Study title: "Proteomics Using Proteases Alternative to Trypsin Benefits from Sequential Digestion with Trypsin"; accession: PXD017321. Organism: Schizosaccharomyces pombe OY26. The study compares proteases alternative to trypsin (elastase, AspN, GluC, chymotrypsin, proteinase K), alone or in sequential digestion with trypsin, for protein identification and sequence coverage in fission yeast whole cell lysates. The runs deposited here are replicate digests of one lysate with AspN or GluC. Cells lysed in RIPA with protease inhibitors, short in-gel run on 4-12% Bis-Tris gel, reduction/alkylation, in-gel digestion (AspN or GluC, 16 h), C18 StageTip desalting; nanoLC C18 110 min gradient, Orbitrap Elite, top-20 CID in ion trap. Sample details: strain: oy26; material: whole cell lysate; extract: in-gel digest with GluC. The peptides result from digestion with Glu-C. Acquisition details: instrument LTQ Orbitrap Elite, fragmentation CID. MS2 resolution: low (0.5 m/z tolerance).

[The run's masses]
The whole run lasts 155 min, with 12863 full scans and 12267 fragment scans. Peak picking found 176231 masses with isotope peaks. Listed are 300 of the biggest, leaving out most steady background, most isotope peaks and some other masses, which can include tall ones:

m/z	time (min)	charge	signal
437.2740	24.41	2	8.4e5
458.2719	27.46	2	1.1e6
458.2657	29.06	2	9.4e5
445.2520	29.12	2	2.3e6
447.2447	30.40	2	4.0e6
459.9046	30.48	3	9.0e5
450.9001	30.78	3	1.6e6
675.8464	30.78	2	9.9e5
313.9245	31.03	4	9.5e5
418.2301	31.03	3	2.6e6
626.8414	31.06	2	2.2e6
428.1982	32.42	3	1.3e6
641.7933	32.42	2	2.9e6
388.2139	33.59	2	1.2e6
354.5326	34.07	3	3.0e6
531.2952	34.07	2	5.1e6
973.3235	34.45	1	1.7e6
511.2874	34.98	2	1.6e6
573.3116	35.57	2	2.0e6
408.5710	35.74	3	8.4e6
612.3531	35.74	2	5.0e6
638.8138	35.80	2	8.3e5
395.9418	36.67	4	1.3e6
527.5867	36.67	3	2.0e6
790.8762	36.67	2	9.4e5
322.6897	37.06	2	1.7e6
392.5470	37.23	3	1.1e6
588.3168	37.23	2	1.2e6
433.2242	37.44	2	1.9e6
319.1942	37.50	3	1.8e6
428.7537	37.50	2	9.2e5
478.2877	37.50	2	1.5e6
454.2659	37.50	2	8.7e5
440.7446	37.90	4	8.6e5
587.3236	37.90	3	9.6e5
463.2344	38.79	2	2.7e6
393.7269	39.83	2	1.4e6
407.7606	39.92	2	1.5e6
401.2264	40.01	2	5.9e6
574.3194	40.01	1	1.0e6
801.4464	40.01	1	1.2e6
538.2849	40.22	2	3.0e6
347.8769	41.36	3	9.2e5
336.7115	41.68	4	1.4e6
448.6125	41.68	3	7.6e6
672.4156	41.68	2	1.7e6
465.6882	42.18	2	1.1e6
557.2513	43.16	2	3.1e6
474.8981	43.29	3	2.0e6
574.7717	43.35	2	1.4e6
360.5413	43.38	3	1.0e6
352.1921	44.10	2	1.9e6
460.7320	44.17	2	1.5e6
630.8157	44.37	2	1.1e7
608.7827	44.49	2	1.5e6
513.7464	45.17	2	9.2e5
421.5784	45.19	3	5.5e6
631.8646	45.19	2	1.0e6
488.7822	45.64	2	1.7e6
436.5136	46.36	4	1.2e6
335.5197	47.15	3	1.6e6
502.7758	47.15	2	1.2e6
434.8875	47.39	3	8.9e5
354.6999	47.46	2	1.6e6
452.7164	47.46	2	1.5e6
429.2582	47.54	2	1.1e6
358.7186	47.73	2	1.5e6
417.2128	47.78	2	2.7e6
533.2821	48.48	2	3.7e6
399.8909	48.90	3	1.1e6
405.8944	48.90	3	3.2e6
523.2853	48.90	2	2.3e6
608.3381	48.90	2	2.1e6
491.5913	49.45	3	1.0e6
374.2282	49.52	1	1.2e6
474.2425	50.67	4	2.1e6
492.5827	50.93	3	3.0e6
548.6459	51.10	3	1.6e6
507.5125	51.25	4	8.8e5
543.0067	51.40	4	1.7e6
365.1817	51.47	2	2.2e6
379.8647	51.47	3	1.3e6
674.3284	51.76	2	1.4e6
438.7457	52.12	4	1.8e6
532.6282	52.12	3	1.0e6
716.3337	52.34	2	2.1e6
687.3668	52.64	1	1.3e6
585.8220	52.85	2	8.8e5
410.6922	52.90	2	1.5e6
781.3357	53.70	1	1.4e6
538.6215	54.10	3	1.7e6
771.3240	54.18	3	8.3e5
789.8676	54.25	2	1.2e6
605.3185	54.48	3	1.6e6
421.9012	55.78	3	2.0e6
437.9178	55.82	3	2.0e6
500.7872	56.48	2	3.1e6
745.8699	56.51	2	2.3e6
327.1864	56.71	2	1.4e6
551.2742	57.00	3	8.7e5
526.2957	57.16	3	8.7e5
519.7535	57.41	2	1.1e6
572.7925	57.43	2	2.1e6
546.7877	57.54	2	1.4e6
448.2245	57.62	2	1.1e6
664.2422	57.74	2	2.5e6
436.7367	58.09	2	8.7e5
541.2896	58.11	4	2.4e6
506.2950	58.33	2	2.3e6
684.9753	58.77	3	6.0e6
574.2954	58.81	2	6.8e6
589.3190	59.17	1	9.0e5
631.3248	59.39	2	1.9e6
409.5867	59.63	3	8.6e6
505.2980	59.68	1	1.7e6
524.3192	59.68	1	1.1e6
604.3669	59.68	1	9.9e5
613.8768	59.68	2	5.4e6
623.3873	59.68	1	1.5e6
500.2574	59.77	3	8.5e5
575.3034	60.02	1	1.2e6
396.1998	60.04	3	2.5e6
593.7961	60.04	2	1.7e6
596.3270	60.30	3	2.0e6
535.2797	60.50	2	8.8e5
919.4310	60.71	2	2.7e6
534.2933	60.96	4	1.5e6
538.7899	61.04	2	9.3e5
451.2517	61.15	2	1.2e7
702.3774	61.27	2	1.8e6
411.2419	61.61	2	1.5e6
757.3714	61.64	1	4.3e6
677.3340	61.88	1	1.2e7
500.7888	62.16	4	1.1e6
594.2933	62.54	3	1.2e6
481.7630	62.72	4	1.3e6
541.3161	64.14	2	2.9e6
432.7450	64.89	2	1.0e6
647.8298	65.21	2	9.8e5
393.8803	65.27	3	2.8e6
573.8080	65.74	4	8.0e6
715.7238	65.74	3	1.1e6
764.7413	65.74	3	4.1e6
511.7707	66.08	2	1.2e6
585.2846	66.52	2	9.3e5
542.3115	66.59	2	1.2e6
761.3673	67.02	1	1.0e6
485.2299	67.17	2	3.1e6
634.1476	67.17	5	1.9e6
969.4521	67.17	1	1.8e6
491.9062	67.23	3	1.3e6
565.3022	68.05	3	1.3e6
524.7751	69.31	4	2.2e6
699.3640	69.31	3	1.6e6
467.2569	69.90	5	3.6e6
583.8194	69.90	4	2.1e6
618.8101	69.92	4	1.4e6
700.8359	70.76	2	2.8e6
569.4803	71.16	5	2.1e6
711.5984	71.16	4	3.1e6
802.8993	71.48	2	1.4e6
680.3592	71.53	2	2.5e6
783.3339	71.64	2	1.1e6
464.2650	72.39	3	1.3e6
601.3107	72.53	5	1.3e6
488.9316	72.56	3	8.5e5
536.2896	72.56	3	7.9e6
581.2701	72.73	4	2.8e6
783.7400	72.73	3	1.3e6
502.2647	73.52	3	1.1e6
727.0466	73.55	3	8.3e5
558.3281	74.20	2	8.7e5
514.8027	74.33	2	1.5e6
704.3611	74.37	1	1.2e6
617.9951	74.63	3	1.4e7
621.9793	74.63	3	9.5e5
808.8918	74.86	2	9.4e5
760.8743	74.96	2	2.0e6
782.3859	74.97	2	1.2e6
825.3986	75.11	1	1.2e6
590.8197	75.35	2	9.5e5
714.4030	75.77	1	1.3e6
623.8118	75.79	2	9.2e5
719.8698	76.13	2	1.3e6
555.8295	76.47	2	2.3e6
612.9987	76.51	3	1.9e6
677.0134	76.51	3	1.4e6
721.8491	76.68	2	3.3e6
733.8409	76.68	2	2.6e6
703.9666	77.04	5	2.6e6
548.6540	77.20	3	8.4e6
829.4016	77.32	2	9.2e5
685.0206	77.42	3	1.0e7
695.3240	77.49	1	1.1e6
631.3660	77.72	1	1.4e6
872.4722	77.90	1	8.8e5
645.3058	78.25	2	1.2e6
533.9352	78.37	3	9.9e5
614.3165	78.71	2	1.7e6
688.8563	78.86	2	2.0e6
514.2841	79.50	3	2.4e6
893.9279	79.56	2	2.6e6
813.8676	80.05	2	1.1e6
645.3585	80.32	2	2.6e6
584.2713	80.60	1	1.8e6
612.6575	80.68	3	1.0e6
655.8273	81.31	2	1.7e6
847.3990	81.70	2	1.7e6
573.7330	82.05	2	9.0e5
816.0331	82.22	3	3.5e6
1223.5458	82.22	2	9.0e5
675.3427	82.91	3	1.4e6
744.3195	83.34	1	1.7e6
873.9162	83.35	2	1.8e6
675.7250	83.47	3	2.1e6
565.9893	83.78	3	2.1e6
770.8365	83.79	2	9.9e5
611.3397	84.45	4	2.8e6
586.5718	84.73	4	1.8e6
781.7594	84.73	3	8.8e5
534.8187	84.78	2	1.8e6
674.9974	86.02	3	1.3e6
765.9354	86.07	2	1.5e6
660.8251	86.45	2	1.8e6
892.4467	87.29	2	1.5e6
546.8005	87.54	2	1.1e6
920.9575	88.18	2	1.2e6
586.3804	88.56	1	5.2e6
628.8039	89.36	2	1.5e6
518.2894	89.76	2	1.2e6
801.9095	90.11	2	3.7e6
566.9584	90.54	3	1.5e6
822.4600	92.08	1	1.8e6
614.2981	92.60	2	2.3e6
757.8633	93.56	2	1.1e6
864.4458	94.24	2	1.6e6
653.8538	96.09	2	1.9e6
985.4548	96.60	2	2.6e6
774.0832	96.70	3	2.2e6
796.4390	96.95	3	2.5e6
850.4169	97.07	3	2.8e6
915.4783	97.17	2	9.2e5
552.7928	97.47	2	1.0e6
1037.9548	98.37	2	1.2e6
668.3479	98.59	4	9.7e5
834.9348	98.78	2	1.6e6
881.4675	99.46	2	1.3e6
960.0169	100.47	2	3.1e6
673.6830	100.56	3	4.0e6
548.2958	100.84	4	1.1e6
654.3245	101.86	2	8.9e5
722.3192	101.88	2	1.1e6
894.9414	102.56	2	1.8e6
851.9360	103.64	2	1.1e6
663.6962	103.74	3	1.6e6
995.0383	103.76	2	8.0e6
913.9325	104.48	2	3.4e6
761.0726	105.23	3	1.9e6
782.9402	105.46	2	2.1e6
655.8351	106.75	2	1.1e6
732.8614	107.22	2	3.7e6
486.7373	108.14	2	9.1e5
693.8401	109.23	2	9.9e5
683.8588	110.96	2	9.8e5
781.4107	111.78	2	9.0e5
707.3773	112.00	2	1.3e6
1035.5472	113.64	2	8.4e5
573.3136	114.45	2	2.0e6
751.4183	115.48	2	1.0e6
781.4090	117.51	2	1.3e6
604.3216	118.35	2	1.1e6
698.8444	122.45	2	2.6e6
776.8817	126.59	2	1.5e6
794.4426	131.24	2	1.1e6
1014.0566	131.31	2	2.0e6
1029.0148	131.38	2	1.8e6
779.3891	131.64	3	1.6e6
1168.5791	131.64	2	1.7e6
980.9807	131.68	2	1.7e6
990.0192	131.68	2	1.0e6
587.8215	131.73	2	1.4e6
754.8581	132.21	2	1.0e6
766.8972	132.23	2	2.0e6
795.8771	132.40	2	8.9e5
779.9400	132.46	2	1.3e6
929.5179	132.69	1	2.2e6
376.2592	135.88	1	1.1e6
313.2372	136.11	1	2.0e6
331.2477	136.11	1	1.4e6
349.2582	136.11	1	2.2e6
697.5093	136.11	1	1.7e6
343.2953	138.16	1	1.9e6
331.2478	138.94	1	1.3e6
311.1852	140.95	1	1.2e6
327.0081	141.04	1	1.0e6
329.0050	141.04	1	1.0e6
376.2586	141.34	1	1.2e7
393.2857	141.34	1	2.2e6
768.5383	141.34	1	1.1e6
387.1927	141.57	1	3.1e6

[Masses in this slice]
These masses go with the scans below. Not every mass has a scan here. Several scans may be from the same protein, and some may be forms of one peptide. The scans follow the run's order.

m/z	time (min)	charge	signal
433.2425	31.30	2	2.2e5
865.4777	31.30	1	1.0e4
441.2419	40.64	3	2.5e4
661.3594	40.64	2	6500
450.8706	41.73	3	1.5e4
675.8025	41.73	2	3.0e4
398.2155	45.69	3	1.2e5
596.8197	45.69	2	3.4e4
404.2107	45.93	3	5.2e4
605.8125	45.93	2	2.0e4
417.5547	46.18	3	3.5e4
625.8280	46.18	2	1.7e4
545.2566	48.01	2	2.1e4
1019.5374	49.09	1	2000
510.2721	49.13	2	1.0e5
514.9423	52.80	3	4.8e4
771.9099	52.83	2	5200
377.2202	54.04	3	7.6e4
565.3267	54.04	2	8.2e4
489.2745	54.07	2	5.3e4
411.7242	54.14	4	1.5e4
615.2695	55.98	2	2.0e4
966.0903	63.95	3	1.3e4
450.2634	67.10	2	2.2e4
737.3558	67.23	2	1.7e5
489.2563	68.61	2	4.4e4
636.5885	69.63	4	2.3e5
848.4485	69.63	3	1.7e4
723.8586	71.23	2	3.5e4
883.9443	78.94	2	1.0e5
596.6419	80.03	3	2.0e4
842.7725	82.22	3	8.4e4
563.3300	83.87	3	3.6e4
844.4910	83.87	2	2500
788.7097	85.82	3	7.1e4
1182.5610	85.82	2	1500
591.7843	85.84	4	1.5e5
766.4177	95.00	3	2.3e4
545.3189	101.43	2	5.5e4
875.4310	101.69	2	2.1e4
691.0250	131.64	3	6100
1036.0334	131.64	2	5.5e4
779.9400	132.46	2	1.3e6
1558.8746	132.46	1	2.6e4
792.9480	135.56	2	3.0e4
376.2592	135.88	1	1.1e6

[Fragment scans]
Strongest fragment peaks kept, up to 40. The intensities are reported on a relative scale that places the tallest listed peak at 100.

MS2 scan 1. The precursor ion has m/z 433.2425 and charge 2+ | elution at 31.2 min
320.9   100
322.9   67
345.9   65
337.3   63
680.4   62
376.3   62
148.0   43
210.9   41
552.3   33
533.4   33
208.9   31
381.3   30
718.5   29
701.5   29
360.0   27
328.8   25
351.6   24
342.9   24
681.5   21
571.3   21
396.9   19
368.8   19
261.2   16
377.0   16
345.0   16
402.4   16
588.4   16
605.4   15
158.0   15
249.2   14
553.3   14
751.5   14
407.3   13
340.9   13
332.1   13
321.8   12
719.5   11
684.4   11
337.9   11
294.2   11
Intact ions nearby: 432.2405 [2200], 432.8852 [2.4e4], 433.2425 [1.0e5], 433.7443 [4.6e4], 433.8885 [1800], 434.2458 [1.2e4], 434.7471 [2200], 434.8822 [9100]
Interpreted peaks:
y1 +E 148.0
y2 +I 261.2
y4 +KY 552.3
y5 +K 680.4
y5²⁺ 340.9
y6 +A 751.5
y6²⁺ 376.3
b5 605.4
b6 +I 718.5
b5-NH3 588.4
b6-NH3 701.5
y4 M+1 553.3
y5 M+1 681.5
b6 M+1 719.5
Candidate: NAKKYIE [high]

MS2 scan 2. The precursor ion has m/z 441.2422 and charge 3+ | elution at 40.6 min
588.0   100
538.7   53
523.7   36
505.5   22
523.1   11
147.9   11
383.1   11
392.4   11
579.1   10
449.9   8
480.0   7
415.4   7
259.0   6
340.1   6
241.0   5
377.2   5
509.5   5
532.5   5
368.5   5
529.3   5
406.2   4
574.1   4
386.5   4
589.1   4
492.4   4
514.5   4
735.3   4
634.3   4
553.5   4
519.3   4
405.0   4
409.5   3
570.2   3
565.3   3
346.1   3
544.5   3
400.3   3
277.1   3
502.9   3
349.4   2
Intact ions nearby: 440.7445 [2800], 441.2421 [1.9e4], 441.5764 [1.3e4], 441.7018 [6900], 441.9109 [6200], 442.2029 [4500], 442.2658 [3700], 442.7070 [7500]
Interpreted peaks:
y1 +E 147.9
y2 +E 277.1
y4 +VF 523.1
b7²⁺ 400.3
b8²⁺ +V 449.9
b9²⁺ +F 523.7
b10²⁺ +E 588.0
b10³⁺ 392.4
y2-H2O 259.0
b10-H2O²⁺ 579.1
Candidate: SEKRVKAVFEE [high]

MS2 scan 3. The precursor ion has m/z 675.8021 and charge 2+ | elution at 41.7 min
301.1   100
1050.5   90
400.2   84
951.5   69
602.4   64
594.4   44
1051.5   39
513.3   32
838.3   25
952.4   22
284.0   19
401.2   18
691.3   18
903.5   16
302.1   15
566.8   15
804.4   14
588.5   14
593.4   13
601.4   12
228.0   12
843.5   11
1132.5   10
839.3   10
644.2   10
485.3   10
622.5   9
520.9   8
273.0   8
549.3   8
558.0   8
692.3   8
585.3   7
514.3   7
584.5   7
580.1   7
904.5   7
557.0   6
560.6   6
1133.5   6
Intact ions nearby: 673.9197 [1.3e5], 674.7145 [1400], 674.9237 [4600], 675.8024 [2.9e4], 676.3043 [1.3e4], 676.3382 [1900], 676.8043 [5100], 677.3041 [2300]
Interpreted peaks:
y7 838.3
y8 +I 951.5
y9 +V 1050.5
y10²⁺ +H 594.4
b2 +YH 301.1
b3 +V 400.2
b4 +I 513.3
b7 +KSD 843.5
b9 +C(cam)E 1132.5
b9²⁺ 566.8
b10²⁺ +A 602.4
y10-H2O²⁺ 585.3
a2 273.0
a4 485.3
b3 M+1 401.2
b4 M+1 514.3
y7 M+1 839.3
y8 M+1 952.4
y9 M+1 1051.5
b9 M+1 1133.5
Candidate: YHVIKSDC(cam)EAE [very high]

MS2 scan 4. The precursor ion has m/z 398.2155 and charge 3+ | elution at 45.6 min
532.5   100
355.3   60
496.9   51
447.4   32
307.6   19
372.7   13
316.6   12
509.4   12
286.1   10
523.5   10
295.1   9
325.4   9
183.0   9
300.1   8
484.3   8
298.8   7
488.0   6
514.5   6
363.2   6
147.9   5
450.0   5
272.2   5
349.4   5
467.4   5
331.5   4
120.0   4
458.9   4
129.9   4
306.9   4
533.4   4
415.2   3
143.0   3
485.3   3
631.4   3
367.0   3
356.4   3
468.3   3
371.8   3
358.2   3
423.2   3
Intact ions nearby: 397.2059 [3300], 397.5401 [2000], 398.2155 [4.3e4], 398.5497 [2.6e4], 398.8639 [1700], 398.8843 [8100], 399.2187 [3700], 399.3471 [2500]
Interpreted peaks:
y1 +E 147.9
y2 +F 295.1
y3 +K 423.2
y7²⁺ 447.4
y8²⁺ +V 496.9
y9²⁺ +A 532.5
y9³⁺ 355.3
b3 +(ac)-SAV 300.1
b4 +D 415.2
y5-H2O²⁺ 316.6
b2-H2O 183.0
y5²⁺ or y8-H2O³⁺ 325.4
b9²⁺ or y9-H2O²⁺ 523.5
immonium F 120.0
Candidate: (ac)-SAVDKRAKFE [very high]

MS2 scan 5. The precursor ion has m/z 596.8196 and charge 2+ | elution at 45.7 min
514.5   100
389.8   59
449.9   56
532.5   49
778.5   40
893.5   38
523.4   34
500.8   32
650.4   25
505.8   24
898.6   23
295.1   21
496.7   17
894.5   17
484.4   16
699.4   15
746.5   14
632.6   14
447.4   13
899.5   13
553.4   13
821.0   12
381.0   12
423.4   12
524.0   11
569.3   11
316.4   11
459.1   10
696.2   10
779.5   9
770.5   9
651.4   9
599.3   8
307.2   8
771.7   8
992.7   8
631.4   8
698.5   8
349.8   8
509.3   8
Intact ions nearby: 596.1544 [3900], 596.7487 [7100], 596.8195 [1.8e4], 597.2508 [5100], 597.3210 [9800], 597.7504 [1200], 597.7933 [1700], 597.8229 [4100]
The same neutral mass as scan 4, in a different charge state and at about the same time. Recurring here: that scan's y2, y3, y7²⁺, y8²⁺ and y9²⁺.
Interpreted peaks:
y2 +FE 295.1
y3 +K 423.4
y5 +RA 650.4
y6 +K 778.5
y6²⁺ 389.8
y7 +D 893.5
y7²⁺ 447.4
y8 +V 992.7
y8²⁺ 496.7
y9²⁺ +A 532.5
b6 699.4
b7 +A 770.5
b8 +K 898.6
b8²⁺ 449.9
b9²⁺ or y9-H2O²⁺ 523.4
y5 M+1 651.4
y6 M+1 779.5
y7 M+1 894.5
b8 M+1 899.5
Candidate: (ac)-SAVDKRAKFE [very high]

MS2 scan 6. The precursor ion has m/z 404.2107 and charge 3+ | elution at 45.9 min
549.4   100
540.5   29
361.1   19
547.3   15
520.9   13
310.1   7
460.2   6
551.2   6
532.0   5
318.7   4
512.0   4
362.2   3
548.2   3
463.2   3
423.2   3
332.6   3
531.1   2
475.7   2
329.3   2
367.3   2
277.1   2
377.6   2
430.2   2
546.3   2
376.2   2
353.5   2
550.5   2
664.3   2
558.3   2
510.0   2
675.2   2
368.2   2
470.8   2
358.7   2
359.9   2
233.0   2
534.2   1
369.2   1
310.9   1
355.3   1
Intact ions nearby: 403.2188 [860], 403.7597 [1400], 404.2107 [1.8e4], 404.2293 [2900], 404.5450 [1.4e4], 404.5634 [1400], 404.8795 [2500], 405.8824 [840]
Interpreted peaks:
y3 +GRE 361.1
y4 +V 460.2
y5 +S 547.3
y8²⁺ +HLQ 463.2
y9²⁺ +D 520.9
y10²⁺ +G 549.4
b4 423.2
b6²⁺ +LQ 332.6
b7²⁺ +S 376.2
y10-H2O²⁺ 540.5
y3 M+1 362.2
y5 M+1 548.2
Candidate: IGDHLQSVGRE [very high]

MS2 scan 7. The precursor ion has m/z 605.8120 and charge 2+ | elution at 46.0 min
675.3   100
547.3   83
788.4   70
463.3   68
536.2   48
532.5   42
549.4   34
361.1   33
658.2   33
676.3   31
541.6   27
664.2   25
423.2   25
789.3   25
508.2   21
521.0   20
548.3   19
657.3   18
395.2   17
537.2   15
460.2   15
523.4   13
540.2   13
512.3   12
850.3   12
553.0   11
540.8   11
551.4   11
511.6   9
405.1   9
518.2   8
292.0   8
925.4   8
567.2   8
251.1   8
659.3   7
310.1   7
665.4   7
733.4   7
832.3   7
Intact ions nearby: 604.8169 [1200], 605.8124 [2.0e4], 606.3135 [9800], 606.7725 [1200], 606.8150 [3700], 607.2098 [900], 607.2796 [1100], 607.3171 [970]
Same neutral mass as scan 6, at another charge and at about the same time. Recurring here: that scan's b4, y3, y4, y5, y8²⁺ and y10²⁺.
Interpreted peaks:
y3 +GRE 361.1
y4 +V 460.2
y5 +S 547.3
y6 +Q 675.3
y7 +L 788.4
y8 +H 925.4
y8²⁺ 463.3
y10²⁺ +GD 549.4
b4 423.2
b5 +L 536.2
b6 +Q 664.2
b8 +SV 850.3
b10²⁺ +GR 532.5
y6-H2O 657.3
y6-NH3 658.2
y10-H2O²⁺ 540.2
b4-H2O 405.1
b5-H2O 518.2
b7-H2O 733.4
b8-H2O 832.3
a4 395.2
a5 508.2
b5 M+1 537.2
y5 M+1 548.3
y6-NH3 M+1 659.3
b6 M+1 665.4
y6 M+1 676.3
y7 M+1 789.3
Candidate: IGDHLQSVGRE [very high]

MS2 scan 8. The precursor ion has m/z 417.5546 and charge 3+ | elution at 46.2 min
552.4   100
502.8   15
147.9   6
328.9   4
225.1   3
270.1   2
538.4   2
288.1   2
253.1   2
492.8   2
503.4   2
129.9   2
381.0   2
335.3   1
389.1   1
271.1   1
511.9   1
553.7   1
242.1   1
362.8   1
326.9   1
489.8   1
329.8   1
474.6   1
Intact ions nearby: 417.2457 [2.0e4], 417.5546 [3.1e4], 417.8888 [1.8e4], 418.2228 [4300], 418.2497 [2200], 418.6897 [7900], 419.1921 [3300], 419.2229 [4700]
Interpreted peaks:
y1 +E 147.9
b9²⁺ 502.8
y10²⁺ or b10²⁺ 552.4
Candidate: FRDTTRVGAVE [high]

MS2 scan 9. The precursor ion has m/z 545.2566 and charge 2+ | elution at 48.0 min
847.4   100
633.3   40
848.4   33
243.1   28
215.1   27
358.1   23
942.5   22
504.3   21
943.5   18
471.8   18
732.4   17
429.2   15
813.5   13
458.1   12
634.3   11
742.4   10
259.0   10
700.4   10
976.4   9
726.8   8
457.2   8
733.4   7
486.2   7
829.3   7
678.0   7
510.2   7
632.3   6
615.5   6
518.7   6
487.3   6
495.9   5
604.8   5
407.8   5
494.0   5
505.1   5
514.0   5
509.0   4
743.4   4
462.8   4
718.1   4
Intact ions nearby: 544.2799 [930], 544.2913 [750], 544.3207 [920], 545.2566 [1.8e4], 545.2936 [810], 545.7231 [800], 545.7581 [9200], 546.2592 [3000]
Interpreted peaks:
y4 504.3
y5 +E 633.3
y6 +V 732.4
y7 +D 847.4
y8 +E 976.4
b2 +LE 243.1
b3 +D 358.1
b4 +V 457.2
b6 +ER 742.4
b7 +A 813.5
b8 +E 942.5
b8²⁺ 471.8
y2-H2O 259.0
y4-H2O 486.2
y7-H2O 829.3
a2 215.1
a4 429.2
y4 M+1 505.1
y5 M+1 634.3
y6 M+1 733.4
b6 M+1 743.4
y7 M+1 848.4
Candidate: LEDVERAEE [very high]

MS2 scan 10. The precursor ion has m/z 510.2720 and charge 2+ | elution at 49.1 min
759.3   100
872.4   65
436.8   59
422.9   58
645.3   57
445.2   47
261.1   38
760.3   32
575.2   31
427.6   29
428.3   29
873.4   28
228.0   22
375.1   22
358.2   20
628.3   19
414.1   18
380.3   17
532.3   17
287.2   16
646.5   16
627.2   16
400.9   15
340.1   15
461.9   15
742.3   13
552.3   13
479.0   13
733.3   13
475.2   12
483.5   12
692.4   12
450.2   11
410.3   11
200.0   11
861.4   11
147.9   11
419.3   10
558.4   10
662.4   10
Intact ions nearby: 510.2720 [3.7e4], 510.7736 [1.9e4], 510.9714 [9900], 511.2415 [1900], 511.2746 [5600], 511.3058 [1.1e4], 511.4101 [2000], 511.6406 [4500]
Interpreted peaks:
y1 +E 147.9
y2 +L 261.1
y3 +N 375.1
y5 +SL 575.2
y6 +S 662.4
y7 +A 733.3
y8 +K 861.4
b3 +ASK 287.2
b4 +A 358.2
b5 +S 445.2
b6 +S 532.3
b7 +L 645.3
b8 +N 759.3
b8²⁺ 380.3
b9 +L 872.4
b9²⁺ 436.8
b4-H2O 340.1
b7-NH3 628.3
b8-NH3 742.3
b7 M+1 646.5
b8 M+1 760.3
b9 M+1 873.4
Candidate: ASKASSLNLE [very high]

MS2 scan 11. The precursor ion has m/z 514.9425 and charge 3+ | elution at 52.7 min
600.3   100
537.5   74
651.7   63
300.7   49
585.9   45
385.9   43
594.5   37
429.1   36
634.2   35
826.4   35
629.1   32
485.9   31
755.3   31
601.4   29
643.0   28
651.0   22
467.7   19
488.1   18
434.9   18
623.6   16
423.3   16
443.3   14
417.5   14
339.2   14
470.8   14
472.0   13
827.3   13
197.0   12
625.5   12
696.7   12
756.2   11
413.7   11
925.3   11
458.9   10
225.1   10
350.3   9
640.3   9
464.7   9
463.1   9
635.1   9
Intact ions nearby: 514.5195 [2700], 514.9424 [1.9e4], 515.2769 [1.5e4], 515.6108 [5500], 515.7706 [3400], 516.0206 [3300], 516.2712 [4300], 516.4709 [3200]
Interpreted peaks:
y5 600.3
y5²⁺ 300.7
y6²⁺ +V 350.3
y7²⁺ +A 385.9
y8²⁺ +D 443.3
y10²⁺ +ST 537.5
y11²⁺ +N 594.5
y12²⁺ +N 651.7
b13³⁺ 470.8
b2-NH3 225.1
b3-NH3 339.2
b8-H2O²⁺ 413.7
y5 M+1 601.4
Candidate: QLNNSTDAVPKKLD [very high]

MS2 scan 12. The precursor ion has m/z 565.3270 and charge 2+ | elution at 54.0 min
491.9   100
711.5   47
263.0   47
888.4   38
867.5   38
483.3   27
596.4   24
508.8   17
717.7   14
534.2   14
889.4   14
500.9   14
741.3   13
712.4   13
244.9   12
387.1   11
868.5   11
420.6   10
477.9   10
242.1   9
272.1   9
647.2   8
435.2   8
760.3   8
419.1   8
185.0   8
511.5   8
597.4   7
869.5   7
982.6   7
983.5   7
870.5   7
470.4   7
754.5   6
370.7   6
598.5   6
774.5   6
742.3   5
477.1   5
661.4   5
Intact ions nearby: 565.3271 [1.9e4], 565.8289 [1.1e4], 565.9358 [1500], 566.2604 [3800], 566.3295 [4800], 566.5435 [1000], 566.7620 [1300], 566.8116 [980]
Interpreted peaks:
y2 +DE 263.0
y4 +GV 419.1
y5 +D 534.2
y6 +I 647.2
y7 +L 760.3
y8 +K 888.4
y9²⁺ +K 508.8
b2 +IK 242.1
b4 +KL 483.3
b5 +I 596.4
b6 +D 711.5
b8 +GV 867.5
b9 +D 982.6
b9²⁺ 491.9
y2-H2O 244.9
b5 M+1 597.4
b6 M+1 712.4
b8 M+1 868.5
y8 M+1 889.4
Candidate: IKKLIDGVDE [very high]

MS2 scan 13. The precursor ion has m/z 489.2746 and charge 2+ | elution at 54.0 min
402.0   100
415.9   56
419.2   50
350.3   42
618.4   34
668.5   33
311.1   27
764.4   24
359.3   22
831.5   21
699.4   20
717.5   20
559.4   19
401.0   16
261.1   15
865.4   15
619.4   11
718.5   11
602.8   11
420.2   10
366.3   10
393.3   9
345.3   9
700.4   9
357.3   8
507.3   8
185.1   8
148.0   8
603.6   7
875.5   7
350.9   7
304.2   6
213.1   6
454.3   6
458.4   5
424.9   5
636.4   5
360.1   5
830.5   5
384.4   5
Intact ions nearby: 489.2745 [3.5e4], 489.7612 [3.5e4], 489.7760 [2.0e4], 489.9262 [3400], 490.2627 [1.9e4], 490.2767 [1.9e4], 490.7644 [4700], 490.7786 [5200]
Interpreted peaks:
y1 +E 148.0
y2 +L 261.1
b5 618.4
b6 +V 717.5
b7 +L 830.5
b7²⁺ 415.9
b3-H2O 357.3
b6-H2O or y6-NH3 699.4
b5 M+1 619.4
b6 M+1 718.5
Candidate: NFISRVLE [moderate]

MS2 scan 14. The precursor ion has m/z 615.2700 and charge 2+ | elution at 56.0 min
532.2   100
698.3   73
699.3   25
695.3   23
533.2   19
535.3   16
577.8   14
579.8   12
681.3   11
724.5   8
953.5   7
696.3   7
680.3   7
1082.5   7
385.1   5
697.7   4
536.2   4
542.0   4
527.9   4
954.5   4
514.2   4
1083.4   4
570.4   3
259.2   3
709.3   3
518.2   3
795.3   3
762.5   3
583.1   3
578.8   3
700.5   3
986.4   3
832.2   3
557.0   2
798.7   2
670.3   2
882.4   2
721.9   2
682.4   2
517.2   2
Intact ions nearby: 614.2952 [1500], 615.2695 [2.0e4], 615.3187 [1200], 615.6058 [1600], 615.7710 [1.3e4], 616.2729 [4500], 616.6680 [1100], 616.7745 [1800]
Interpreted peaks:
y5 532.2
y6 +Y 695.3
y8 +QY 986.4
b4 535.3
b5 +Y 698.3
b6 +P 795.3
b7 +S 882.4
b8 +A 953.5
b9 +E 1082.5
y5-H2O 514.2
b4-H2O 517.2
b4-NH3 518.2
b5-H2O 680.3
b5-NH3 681.3
a5 670.3
y5 M+1 533.2
b4 M+1 536.2
b5-NH3 M+1 682.4
y6 M+1 696.3
b5 M+1 699.3
b8 M+1 954.5
b9 M+1 1083.4
Candidate: DKQYYPSAEE [very high]

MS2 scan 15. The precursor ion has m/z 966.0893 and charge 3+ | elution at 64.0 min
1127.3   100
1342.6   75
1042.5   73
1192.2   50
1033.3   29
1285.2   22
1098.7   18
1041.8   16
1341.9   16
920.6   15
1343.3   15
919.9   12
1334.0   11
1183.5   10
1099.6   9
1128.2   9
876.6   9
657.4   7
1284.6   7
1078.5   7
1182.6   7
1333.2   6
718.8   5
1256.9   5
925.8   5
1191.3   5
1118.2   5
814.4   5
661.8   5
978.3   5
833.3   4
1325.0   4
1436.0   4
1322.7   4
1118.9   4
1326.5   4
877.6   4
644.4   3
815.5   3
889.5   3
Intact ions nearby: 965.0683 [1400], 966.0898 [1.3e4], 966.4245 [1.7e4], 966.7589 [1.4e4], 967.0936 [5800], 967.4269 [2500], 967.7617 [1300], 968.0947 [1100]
Interpreted peaks:
y6 657.4
y13 1322.7
y13²⁺ 661.8
y17²⁺ 876.6
y18²⁺ +S 919.9
y20²⁺ +ED 1041.8
y21²⁺ +I 1098.7
y22²⁺ +G 1127.3
y25²⁺ +GEE 1284.6
y26²⁺ +D 1342.6
b6 644.4
b8 +GI 814.4
b26²⁺ 1326.5
y23-H2O²⁺ 1182.6
y26-H2O²⁺ 1333.2
y20-H2O²⁺ or y20-NH3²⁺ 1033.3
Candidate: NVDGEEGIEDSSNDISSTTSSDGRAKPE [high]

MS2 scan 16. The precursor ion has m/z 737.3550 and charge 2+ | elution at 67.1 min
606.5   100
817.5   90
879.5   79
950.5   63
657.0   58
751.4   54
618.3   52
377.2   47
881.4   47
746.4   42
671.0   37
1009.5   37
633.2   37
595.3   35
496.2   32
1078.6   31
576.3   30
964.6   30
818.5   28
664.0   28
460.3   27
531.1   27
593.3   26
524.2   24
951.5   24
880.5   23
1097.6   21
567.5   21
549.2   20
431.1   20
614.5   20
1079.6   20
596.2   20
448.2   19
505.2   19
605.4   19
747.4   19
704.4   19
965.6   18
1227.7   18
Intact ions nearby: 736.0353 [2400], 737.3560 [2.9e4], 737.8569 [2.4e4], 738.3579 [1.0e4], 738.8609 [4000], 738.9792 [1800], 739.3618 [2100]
Interpreted peaks: no assignments
Candidate: no peptide assigned

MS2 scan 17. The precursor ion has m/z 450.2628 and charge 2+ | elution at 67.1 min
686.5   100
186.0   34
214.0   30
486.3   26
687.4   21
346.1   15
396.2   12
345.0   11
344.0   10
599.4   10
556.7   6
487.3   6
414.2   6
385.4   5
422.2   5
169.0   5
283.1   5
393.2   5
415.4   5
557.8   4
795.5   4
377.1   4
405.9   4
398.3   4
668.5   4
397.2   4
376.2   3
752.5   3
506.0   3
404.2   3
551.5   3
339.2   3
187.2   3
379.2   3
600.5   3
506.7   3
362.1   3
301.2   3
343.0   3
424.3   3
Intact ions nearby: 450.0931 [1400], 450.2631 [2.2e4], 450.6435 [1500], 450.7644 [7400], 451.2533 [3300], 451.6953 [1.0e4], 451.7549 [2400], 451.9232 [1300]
Interpreted peaks:
y4 486.3
y5 +L 599.4
y6 +S 686.5
y6²⁺ 344.0
b2 +NV 214.0
b3 +S 301.2
b4 +L 414.2
b7 +PLK 752.5
y6-H2O 668.5
b3-H2O 283.1
b4-H2O 396.2
a2 186.0
y4 M+1 487.3
y5 M+1 600.5
y6 M+1 687.4
Candidate: NVSLPLKE [high]

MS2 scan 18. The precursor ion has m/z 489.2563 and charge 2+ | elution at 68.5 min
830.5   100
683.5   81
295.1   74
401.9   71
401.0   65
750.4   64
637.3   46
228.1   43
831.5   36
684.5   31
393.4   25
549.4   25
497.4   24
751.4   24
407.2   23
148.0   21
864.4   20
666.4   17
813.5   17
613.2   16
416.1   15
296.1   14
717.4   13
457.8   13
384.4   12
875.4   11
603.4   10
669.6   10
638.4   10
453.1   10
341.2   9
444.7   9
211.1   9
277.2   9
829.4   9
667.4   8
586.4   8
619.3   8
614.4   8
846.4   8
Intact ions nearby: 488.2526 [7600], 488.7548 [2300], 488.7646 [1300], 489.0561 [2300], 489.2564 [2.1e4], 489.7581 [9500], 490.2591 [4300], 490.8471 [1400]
Interpreted peaks:
y1 +E 148.0
y2 +F 295.1
y5 +RGE 637.3
y6 +I 750.4
y7 +N 864.4
b2 +LN 228.1
b3 +I 341.2
b4 +R 497.4
b6 +GE 683.5
b7 +F 830.5
y2-H2O 277.2
y5-H2O 619.3
y7-H2O 846.4
b2-NH3 211.1
b6-NH3 666.4
b7-NH3 813.5
y5 M+1 638.4
b6-NH3 M+1 667.4
b6 M+1 684.5
y6 M+1 751.4
b7 M+1 831.5
Candidate: LNIRGEFE [very high]

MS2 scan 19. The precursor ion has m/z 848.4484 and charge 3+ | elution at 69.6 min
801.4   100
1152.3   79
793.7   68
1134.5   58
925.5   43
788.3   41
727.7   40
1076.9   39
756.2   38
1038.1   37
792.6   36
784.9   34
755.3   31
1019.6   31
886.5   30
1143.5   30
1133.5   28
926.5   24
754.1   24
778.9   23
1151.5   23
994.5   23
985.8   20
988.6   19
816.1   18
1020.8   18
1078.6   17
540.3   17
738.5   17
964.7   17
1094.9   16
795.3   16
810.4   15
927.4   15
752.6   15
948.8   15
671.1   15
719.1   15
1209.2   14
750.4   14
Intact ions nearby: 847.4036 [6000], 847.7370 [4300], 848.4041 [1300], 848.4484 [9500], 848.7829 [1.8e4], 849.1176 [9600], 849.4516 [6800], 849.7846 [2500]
Interpreted peaks:
y10 1019.6
y11 +D 1134.5
y14²⁺ +KKL 752.6
y15²⁺ +P 801.4
y19²⁺ 994.5
y21²⁺ +NS 1094.9
b5-NH3 540.3
b9-H2O 925.5
b14-H2O²⁺ 754.1
y22²⁺ or b11-NH3 1151.5
b9-H2O M+1 926.5
y10 M+1 1020.8
Candidate: QLNNSTDAVPKKLDASKASSLNLE [high]

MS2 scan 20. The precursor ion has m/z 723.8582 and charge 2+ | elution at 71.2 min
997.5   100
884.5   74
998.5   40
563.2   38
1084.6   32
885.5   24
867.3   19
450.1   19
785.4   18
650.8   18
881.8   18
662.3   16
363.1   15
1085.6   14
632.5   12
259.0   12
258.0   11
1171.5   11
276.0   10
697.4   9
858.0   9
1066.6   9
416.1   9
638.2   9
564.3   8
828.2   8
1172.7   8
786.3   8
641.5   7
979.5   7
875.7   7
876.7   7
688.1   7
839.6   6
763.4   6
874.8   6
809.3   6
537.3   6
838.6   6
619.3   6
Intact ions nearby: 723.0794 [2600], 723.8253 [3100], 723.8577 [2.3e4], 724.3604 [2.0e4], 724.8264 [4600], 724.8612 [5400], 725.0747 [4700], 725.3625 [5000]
Interpreted peaks:
y2 +QE 276.0
y3 +S 363.1
y4 +S 450.1
y5 +L 563.2
y6 +V 662.3
y7 +F 809.3
b5 537.3
b6 +T 638.2
b7 +F 785.4
b8 +V 884.5
b9 +L 997.5
b10 +S 1084.6
b11 +S 1171.5
y2-H2O 258.0
y2-NH3 259.0
b8-NH3 867.3
b9-H2O 979.5
y12²⁺ or b12²⁺ 650.8
y5 M+1 564.3
b7 M+1 786.3
b8 M+1 885.5
b9 M+1 998.5
b10 M+1 1085.6
Candidate: FSSSKTFVLSSQE [very high]

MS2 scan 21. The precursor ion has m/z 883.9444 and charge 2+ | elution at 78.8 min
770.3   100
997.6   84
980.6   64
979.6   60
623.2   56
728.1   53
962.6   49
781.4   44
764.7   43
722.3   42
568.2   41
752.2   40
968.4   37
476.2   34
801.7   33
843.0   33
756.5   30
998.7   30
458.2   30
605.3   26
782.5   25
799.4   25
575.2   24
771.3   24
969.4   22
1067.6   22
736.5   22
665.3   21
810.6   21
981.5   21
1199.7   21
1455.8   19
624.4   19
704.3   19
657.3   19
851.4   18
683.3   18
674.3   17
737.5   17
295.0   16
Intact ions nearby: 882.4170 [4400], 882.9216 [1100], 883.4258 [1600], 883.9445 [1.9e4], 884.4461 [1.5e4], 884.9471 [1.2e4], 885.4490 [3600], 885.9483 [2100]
Interpreted peaks:
y2 +FE 295.0
y5 +TGD 568.2
y6 +D 683.3
y7 +S 770.3
y9 +VV 968.4
b8 799.4
b10 +VV 997.6
b12 +SD 1199.7
b16²⁺ 810.6
y8-H2O 851.4
b8-H2O 781.4
b10-H2O 979.6
b10-NH3 980.6
b15-NH3 1455.8
b11-NH3 or y10 1067.6
y7 M+1 771.3
y9 M+1 969.4
b10-NH3 M+1 981.5
b10 M+1 998.7
Candidate: QLKATGTVVVSDTGDFE [high]

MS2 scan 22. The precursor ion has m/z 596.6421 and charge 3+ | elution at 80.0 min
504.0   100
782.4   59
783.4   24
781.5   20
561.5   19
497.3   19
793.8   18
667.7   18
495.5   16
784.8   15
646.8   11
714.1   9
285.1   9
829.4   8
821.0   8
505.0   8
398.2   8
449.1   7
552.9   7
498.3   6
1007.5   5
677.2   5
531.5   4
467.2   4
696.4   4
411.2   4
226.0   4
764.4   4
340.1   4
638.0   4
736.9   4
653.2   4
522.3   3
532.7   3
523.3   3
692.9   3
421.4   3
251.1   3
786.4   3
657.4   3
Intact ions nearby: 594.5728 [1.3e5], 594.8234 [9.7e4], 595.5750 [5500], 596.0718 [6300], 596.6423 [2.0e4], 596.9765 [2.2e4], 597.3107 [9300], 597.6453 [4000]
Interpreted peaks:
y2 +HE 285.1
y3 +L 398.2
y4 +V 497.3
y7 +NAV 781.5
y9²⁺ +PQ 504.0
y13²⁺ 736.9
y14²⁺ +L 793.8
y15²⁺ +A 829.4
b6 653.2
b7 +E 782.4
b9 +PQ 1007.5
b10²⁺ +N 561.5
b12²⁺ +AV 646.8
b15²⁺ +VLH 821.0
b5-H2O 522.3
b9-H2O²⁺ or y9-NH3²⁺ 495.5
y4 M+1 498.3
b7 M+1 783.4
Candidate: MALSHLEPQNAVVLHE [very high]

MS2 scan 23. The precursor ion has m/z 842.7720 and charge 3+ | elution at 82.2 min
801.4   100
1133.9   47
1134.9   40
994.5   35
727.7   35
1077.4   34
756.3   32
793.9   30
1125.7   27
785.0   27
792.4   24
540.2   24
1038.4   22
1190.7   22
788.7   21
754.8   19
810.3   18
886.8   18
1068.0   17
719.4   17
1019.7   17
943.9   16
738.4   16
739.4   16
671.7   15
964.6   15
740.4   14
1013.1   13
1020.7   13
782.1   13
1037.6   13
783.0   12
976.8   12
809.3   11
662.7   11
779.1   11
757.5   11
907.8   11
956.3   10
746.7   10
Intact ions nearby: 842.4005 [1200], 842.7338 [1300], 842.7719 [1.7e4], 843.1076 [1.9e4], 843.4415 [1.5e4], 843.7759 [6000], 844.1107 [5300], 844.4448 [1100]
Relative to scan 19, the neutral mass is about 17.03 Da lighter. Recurring here: that scan's y10, y15²⁺ and y19²⁺.
Interpreted peaks:
y10 1019.7
y15²⁺ 801.4
y18²⁺ +DAV 943.9
y19²⁺ +T 994.5
y20²⁺ +S 1037.6
b5 540.2
b7 +TD 756.3
b14²⁺ 754.8
b19²⁺ 976.8
b22²⁺ +SLN 1133.9
b7-H2O 738.4
b8-NH3 810.3
b7 M+1 757.5
y10 M+1 1020.7
Candidate: (pyro)-QLNNSTDAVPKKLDASKASSLNLE [high]

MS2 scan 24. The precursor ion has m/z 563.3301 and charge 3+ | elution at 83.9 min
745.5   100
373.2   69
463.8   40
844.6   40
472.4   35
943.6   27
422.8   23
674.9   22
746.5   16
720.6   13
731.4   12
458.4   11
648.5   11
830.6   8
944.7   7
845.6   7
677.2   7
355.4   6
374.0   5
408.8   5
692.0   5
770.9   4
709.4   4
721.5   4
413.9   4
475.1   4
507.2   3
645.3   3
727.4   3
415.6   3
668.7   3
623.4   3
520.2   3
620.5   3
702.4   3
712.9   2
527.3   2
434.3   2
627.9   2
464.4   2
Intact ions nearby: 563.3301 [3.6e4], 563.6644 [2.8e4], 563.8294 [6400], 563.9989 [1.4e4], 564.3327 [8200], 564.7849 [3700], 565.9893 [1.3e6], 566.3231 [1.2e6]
Interpreted peaks:
y6 648.5
y7 +P 745.5
y7²⁺ 373.2
y13²⁺ 692.0
b4 434.3
b7 +ILA 731.4
b9 +IV 943.6
b9²⁺ 472.4
b13²⁺ 677.2
b14²⁺ +S 720.6
y7-H2O 727.4
y8²⁺ or b8²⁺ 422.8
b9-H2O²⁺ or b9-NH3²⁺ 463.8
y8 or b8 844.6
y7 M+1 746.5
b9 M+1 944.7
Candidate: FGTKILAIVPGRVSTE [very high]

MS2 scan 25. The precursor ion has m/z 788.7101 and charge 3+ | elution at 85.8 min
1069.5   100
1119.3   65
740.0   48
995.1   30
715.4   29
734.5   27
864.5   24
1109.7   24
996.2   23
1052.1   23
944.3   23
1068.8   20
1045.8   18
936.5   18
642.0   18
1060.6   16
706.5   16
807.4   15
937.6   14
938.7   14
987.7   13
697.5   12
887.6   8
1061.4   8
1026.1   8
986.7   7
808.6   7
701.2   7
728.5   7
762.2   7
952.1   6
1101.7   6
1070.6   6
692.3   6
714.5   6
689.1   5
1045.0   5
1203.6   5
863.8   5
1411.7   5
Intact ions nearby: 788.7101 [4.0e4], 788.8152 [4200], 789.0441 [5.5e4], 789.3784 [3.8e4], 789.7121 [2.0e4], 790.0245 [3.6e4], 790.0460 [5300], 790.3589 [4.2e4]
Interpreted peaks:
y9 1203.6
y14²⁺ 887.6
y15²⁺ +L 944.3
y17²⁺ +SY 1068.8
b6 692.3
b7 +D 807.4
b8 +E 936.5
b18³⁺ 740.0
y11-NH3 1411.7
Candidate: KVSYLTDEPKFRFDFNNDE [very high]

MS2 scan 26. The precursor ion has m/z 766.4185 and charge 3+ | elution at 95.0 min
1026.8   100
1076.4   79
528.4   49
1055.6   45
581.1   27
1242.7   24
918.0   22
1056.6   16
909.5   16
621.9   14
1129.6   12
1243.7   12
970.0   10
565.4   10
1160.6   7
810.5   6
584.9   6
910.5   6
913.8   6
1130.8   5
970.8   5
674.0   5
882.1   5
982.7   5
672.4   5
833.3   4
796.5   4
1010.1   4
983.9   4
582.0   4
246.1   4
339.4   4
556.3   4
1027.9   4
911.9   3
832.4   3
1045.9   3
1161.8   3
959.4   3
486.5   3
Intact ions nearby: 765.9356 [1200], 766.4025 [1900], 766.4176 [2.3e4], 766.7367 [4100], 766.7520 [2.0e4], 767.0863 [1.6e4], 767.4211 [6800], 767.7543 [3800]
Interpreted peaks:
y2 +VQ 246.1
y9 1055.6
y9²⁺ 528.4
y10²⁺ +I 584.9
b6 672.4
b10 1129.6
b10²⁺ 565.4
b11 +I 1242.7
b11²⁺ 621.9
b16²⁺ 913.8
b17²⁺ +L 970.0
b18²⁺ +I 1026.8
b19²⁺ +V 1076.4
b10-H2O²⁺ 556.3
y9 M+1 1056.6
b10 M+1 1130.8
b11 M+1 1243.7
Candidate: FGEPLKSQIEIPDDQKLIVQ [high]

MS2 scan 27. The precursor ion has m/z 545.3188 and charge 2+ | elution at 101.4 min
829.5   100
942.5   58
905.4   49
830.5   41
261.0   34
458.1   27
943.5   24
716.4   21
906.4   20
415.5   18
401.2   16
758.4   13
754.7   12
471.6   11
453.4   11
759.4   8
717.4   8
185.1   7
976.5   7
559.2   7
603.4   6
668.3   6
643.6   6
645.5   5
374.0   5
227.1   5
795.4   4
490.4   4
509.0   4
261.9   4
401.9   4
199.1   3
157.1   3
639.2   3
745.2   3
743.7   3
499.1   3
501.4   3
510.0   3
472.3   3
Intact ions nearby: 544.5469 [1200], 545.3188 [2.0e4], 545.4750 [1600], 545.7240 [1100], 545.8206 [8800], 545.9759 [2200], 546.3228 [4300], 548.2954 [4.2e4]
Interpreted peaks:
y2 +IE 261.0
y6 758.4
y7 +F 905.4
y7²⁺ 453.4
y8 +A 976.5
b2 +IA 185.1
b5 +FDR 603.4
b6 +L 716.4
b7 +L 829.5
b7²⁺ 415.5
b8 +I 942.5
b8²⁺ 471.6
a2 157.1
b6 M+1 717.4
y6 M+1 759.4
b7 M+1 830.5
y7 M+1 906.4
b8 M+1 943.5
Candidate: IAFDRLLIE [very high]

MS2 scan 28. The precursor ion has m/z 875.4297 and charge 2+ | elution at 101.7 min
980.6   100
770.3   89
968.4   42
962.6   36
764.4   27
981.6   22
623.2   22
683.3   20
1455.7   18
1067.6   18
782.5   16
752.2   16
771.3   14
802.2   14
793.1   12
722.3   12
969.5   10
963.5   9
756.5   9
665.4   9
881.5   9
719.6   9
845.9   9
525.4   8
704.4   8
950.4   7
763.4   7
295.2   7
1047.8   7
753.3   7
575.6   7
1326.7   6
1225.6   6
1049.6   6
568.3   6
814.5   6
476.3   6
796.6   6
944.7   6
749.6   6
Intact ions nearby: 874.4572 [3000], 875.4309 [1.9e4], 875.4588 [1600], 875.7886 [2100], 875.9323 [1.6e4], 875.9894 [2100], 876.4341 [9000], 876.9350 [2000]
Relative to scan 21, the neutral mass is about 17.03 Da lighter. Shared peaks include that scan's y2, y5, y6, y7 and y9. Moved by the same mass, divided by the ion's charge: that scan's b8 to 782.5, b10 to 980.6, b16²⁺ to 802.2.
Interpreted peaks:
y2 +FE 295.2
y5 +TGD 568.3
y6 +D 683.3
y7 +S 770.3
y9 +VV 968.4
y12 +GTV 1225.6
y13 +T 1326.7
y15²⁺ +KA 763.4
b5 525.4
b8 +GTV 782.5
b9 +V 881.5
b10 +V 980.6
b11 +S 1067.6
b15 1455.7
b16²⁺ +F 802.2
y7-H2O 752.2
y9-H2O 950.4
b7-H2O 665.4
b8-H2O 764.4
b10-H2O 962.6
b11-H2O 1049.6
b15-H2O²⁺ 719.6
y7 M+1 771.3
y9 M+1 969.5
b10 M+1 981.6
Candidate: (pyro)-QLKATGTVVVSDTGDFE [very high]

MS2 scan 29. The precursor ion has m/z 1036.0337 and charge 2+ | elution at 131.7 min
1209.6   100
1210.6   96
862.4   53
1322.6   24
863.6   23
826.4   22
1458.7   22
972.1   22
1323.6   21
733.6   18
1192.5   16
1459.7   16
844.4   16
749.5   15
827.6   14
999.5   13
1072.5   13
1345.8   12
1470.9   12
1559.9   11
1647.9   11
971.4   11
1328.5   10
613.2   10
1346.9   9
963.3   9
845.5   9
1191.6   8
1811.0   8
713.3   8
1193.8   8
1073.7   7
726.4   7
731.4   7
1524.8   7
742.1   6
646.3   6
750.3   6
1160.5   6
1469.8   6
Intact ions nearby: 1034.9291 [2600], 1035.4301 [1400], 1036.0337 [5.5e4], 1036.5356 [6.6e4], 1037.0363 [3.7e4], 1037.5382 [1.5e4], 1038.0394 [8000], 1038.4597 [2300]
Interpreted peaks:
y5 613.2
y6 +I 726.4
y9 +SSV 999.5
y11 +PL 1209.6
y12 +L 1322.6
y13 +F 1469.8
y18²⁺ 971.4
b7 749.5
b8 +L 862.4
b10 +PL 1072.5
b13 +SSV 1345.8
b14 +I 1458.7
b15 +T 1559.9
y11-H2O 1191.6
y11-NH3 1192.5
b7-H2O 731.4
b8-H2O 844.4
b7 M+1 750.3
b8-H2O M+1 845.5
b8 M+1 863.6
y11 M+1 1210.6
y12 M+1 1323.6
b13 M+1 1346.9
b14 M+1 1459.7
Candidate: (ac)-SSKSGLFLPLSSVITSYNE [high]

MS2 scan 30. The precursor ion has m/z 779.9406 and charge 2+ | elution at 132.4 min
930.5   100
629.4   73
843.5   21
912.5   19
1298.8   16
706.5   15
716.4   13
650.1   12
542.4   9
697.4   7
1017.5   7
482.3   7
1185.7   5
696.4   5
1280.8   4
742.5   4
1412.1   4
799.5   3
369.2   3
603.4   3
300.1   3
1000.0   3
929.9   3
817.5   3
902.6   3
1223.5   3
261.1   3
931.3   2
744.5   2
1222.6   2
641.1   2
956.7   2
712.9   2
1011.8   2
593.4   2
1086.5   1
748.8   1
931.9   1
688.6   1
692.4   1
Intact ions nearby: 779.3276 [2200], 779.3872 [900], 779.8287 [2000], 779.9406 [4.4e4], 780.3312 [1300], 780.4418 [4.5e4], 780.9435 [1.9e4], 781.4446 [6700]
Interpreted peaks:
y2 +LE 261.1
y5 +PAL 542.4
y6 +S 629.4
y7 +I 742.5
y8 +T 843.5
b6 603.4
b7 +L 716.4
b8 +T 817.5
b9 +I 930.5
b10 +S 1017.5
b12 +PA 1185.7
b13 +L 1298.8
b8-H2O 799.5
b9-H2O 912.5
b13-H2O 1280.8
a9 902.6
Candidate: LAGVDFLTISPALLE [very high]

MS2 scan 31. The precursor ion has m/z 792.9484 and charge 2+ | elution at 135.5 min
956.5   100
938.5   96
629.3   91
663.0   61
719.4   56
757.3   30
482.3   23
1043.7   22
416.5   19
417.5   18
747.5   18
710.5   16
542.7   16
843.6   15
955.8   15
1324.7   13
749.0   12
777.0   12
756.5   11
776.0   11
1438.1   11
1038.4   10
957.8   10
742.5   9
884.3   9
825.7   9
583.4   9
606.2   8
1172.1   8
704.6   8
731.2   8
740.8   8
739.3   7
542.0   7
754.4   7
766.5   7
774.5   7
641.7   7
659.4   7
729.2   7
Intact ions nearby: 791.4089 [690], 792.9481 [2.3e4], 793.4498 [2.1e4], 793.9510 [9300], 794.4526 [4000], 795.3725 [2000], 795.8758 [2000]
Against scan 30, this peptide measures about 26.02 Da heavier. Recurring here: scan 30's y5. Shifted by that mass: that scan's b10 to 1043.7, b13 to 1324.7.
Interpreted peaks:
y5 542.7
y9 956.5
b5 482.3
b10 1043.7
b13 +PAL 1324.7
b9-H2O 938.5
y6 or b6 629.3
y7 or b7 742.5
y8 or b8 843.6
Candidate: (+26)-LAGVDFLTISPALLE [moderate]

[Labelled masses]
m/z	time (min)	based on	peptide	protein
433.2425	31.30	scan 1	NAKKYIE	ade2
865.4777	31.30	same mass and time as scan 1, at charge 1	NAKKYIE	ade2
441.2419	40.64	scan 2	SEKRVKAVFEE	fps1
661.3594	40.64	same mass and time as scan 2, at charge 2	SEKRVKAVFEE	fps1
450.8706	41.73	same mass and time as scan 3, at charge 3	YHVIKSDC(cam)EAE	ght5
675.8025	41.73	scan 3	YHVIKSDC(cam)EAE	ght5
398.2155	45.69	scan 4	(ac)-SAVDKRAKFE	fps1
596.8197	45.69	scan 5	(ac)-SAVDKRAKFE	fps1
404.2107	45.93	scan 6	IGDHLQSVGRE	ade2
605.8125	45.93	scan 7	IGDHLQSVGRE	ade2
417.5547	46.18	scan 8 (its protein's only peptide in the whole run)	FRDTTRVGAVE	rpl2001 (rests on one peptide)
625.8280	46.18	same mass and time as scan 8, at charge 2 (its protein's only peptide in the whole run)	FRDTTRVGAVE	rpl2001 (rests on one peptide)
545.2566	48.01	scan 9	LEDVERAEE	cwf10
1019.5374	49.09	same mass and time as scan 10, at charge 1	ASKASSLNLE	tal1
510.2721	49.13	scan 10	ASKASSLNLE	tal1
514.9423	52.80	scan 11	QLNNSTDAVPKKLD	tal1
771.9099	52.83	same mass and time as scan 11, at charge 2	QLNNSTDAVPKKLD	tal1
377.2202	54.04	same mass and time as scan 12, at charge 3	IKKLIDGVDE	fps1
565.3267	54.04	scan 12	IKKLIDGVDE	fps1
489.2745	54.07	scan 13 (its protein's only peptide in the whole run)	NFISRVLE (uncertain)	SPBC28F2.08c, if the peptide is right (rests on one peptide)
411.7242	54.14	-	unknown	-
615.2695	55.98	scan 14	DKQYYPSAEE	cwf10
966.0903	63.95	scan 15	NVDGEEGIEDSSNDISSTTSSDGRAKPE	ght5
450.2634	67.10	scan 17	NVSLPLKE	SPAC15A10.07
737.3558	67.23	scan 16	unknown	-
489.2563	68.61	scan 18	LNIRGEFE	fps1
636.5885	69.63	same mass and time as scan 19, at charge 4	QLNNSTDAVPKKLDASKASSLNLE	tal1
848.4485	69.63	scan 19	QLNNSTDAVPKKLDASKASSLNLE	tal1
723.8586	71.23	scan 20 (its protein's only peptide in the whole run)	FSSSKTFVLSSQE	SPAC11D3.02c (rests on one peptide)
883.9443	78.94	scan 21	QLKATGTVVVSDTGDFE	tal1
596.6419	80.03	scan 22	MALSHLEPQNAVVLHE	cwf10
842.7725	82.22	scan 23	(pyro)-QLNNSTDAVPKKLDASKASSLNLE	tal1
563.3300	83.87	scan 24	FGTKILAIVPGRVSTE	tal1
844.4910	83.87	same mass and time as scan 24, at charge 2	FGTKILAIVPGRVSTE	tal1
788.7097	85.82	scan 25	KVSYLTDEPKFRFDFNNDE	tal1
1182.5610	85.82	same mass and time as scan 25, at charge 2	KVSYLTDEPKFRFDFNNDE	tal1
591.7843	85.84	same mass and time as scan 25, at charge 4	KVSYLTDEPKFRFDFNNDE	tal1
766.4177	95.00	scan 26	FGEPLKSQIEIPDDQKLIVQ	SPAC15A10.07
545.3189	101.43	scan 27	IAFDRLLIE	tal1
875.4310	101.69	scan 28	(pyro)-QLKATGTVVVSDTGDFE	tal1
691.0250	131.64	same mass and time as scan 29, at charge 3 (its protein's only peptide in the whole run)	(ac)-SSKSGLFLPLSSVITSYNE	ost2 (rests on one peptide)
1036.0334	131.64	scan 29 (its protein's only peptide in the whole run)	(ac)-SSKSGLFLPLSSVITSYNE	ost2 (rests on one peptide)
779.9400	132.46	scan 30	LAGVDFLTISPALLE	tal1
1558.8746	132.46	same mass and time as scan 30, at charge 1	LAGVDFLTISPALLE	tal1
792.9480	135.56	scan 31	(+26)-LAGVDFLTISPALLE (uncertain)	tal1, if the peptide is right
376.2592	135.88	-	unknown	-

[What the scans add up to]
- Scans 1, 6 and 7: 2 peptides of Adenylosuccinate synthetase (ade2, Q02787). These scans cover residues 295-305 and 402-408 of its 434 residues.
- Scans 2, 4, 5, 12 and 18: 4 peptides of Farnesyl pyrophosphate synthase (fps1, O14230). These scans cover residues 2-11, 289-307 and 317-326 of its 347 residues.
- Scans 3 and 15: 2 peptides of High-affinity glucose transporter ght5 (ght5, P78831). These scans cover residues 236-246 and 508-535 of its 546 residues.
- Scans 9, 14 and 22: 3 peptides of Pre-mRNA-splicing factor cwf10 (cwf10, O94316). These scans cover residues 49-83 of its 984 residues.
- Scans 10, 11, 19, 21, 23, 24, 25, 27, 28 and 30: 8 peptides of Transaldolase (tal1, O42700). These scans cover residues 6-22, 72-96 and 235-292 of its 322 residues. Scan 31 may belong here too.
- Scans 17 and 26: 2 peptides of Uncharacterized protein C15A10.07 (SPAC15A10.07, O13727). These scans cover residues 77-84 and 143-162 of its 162 residues.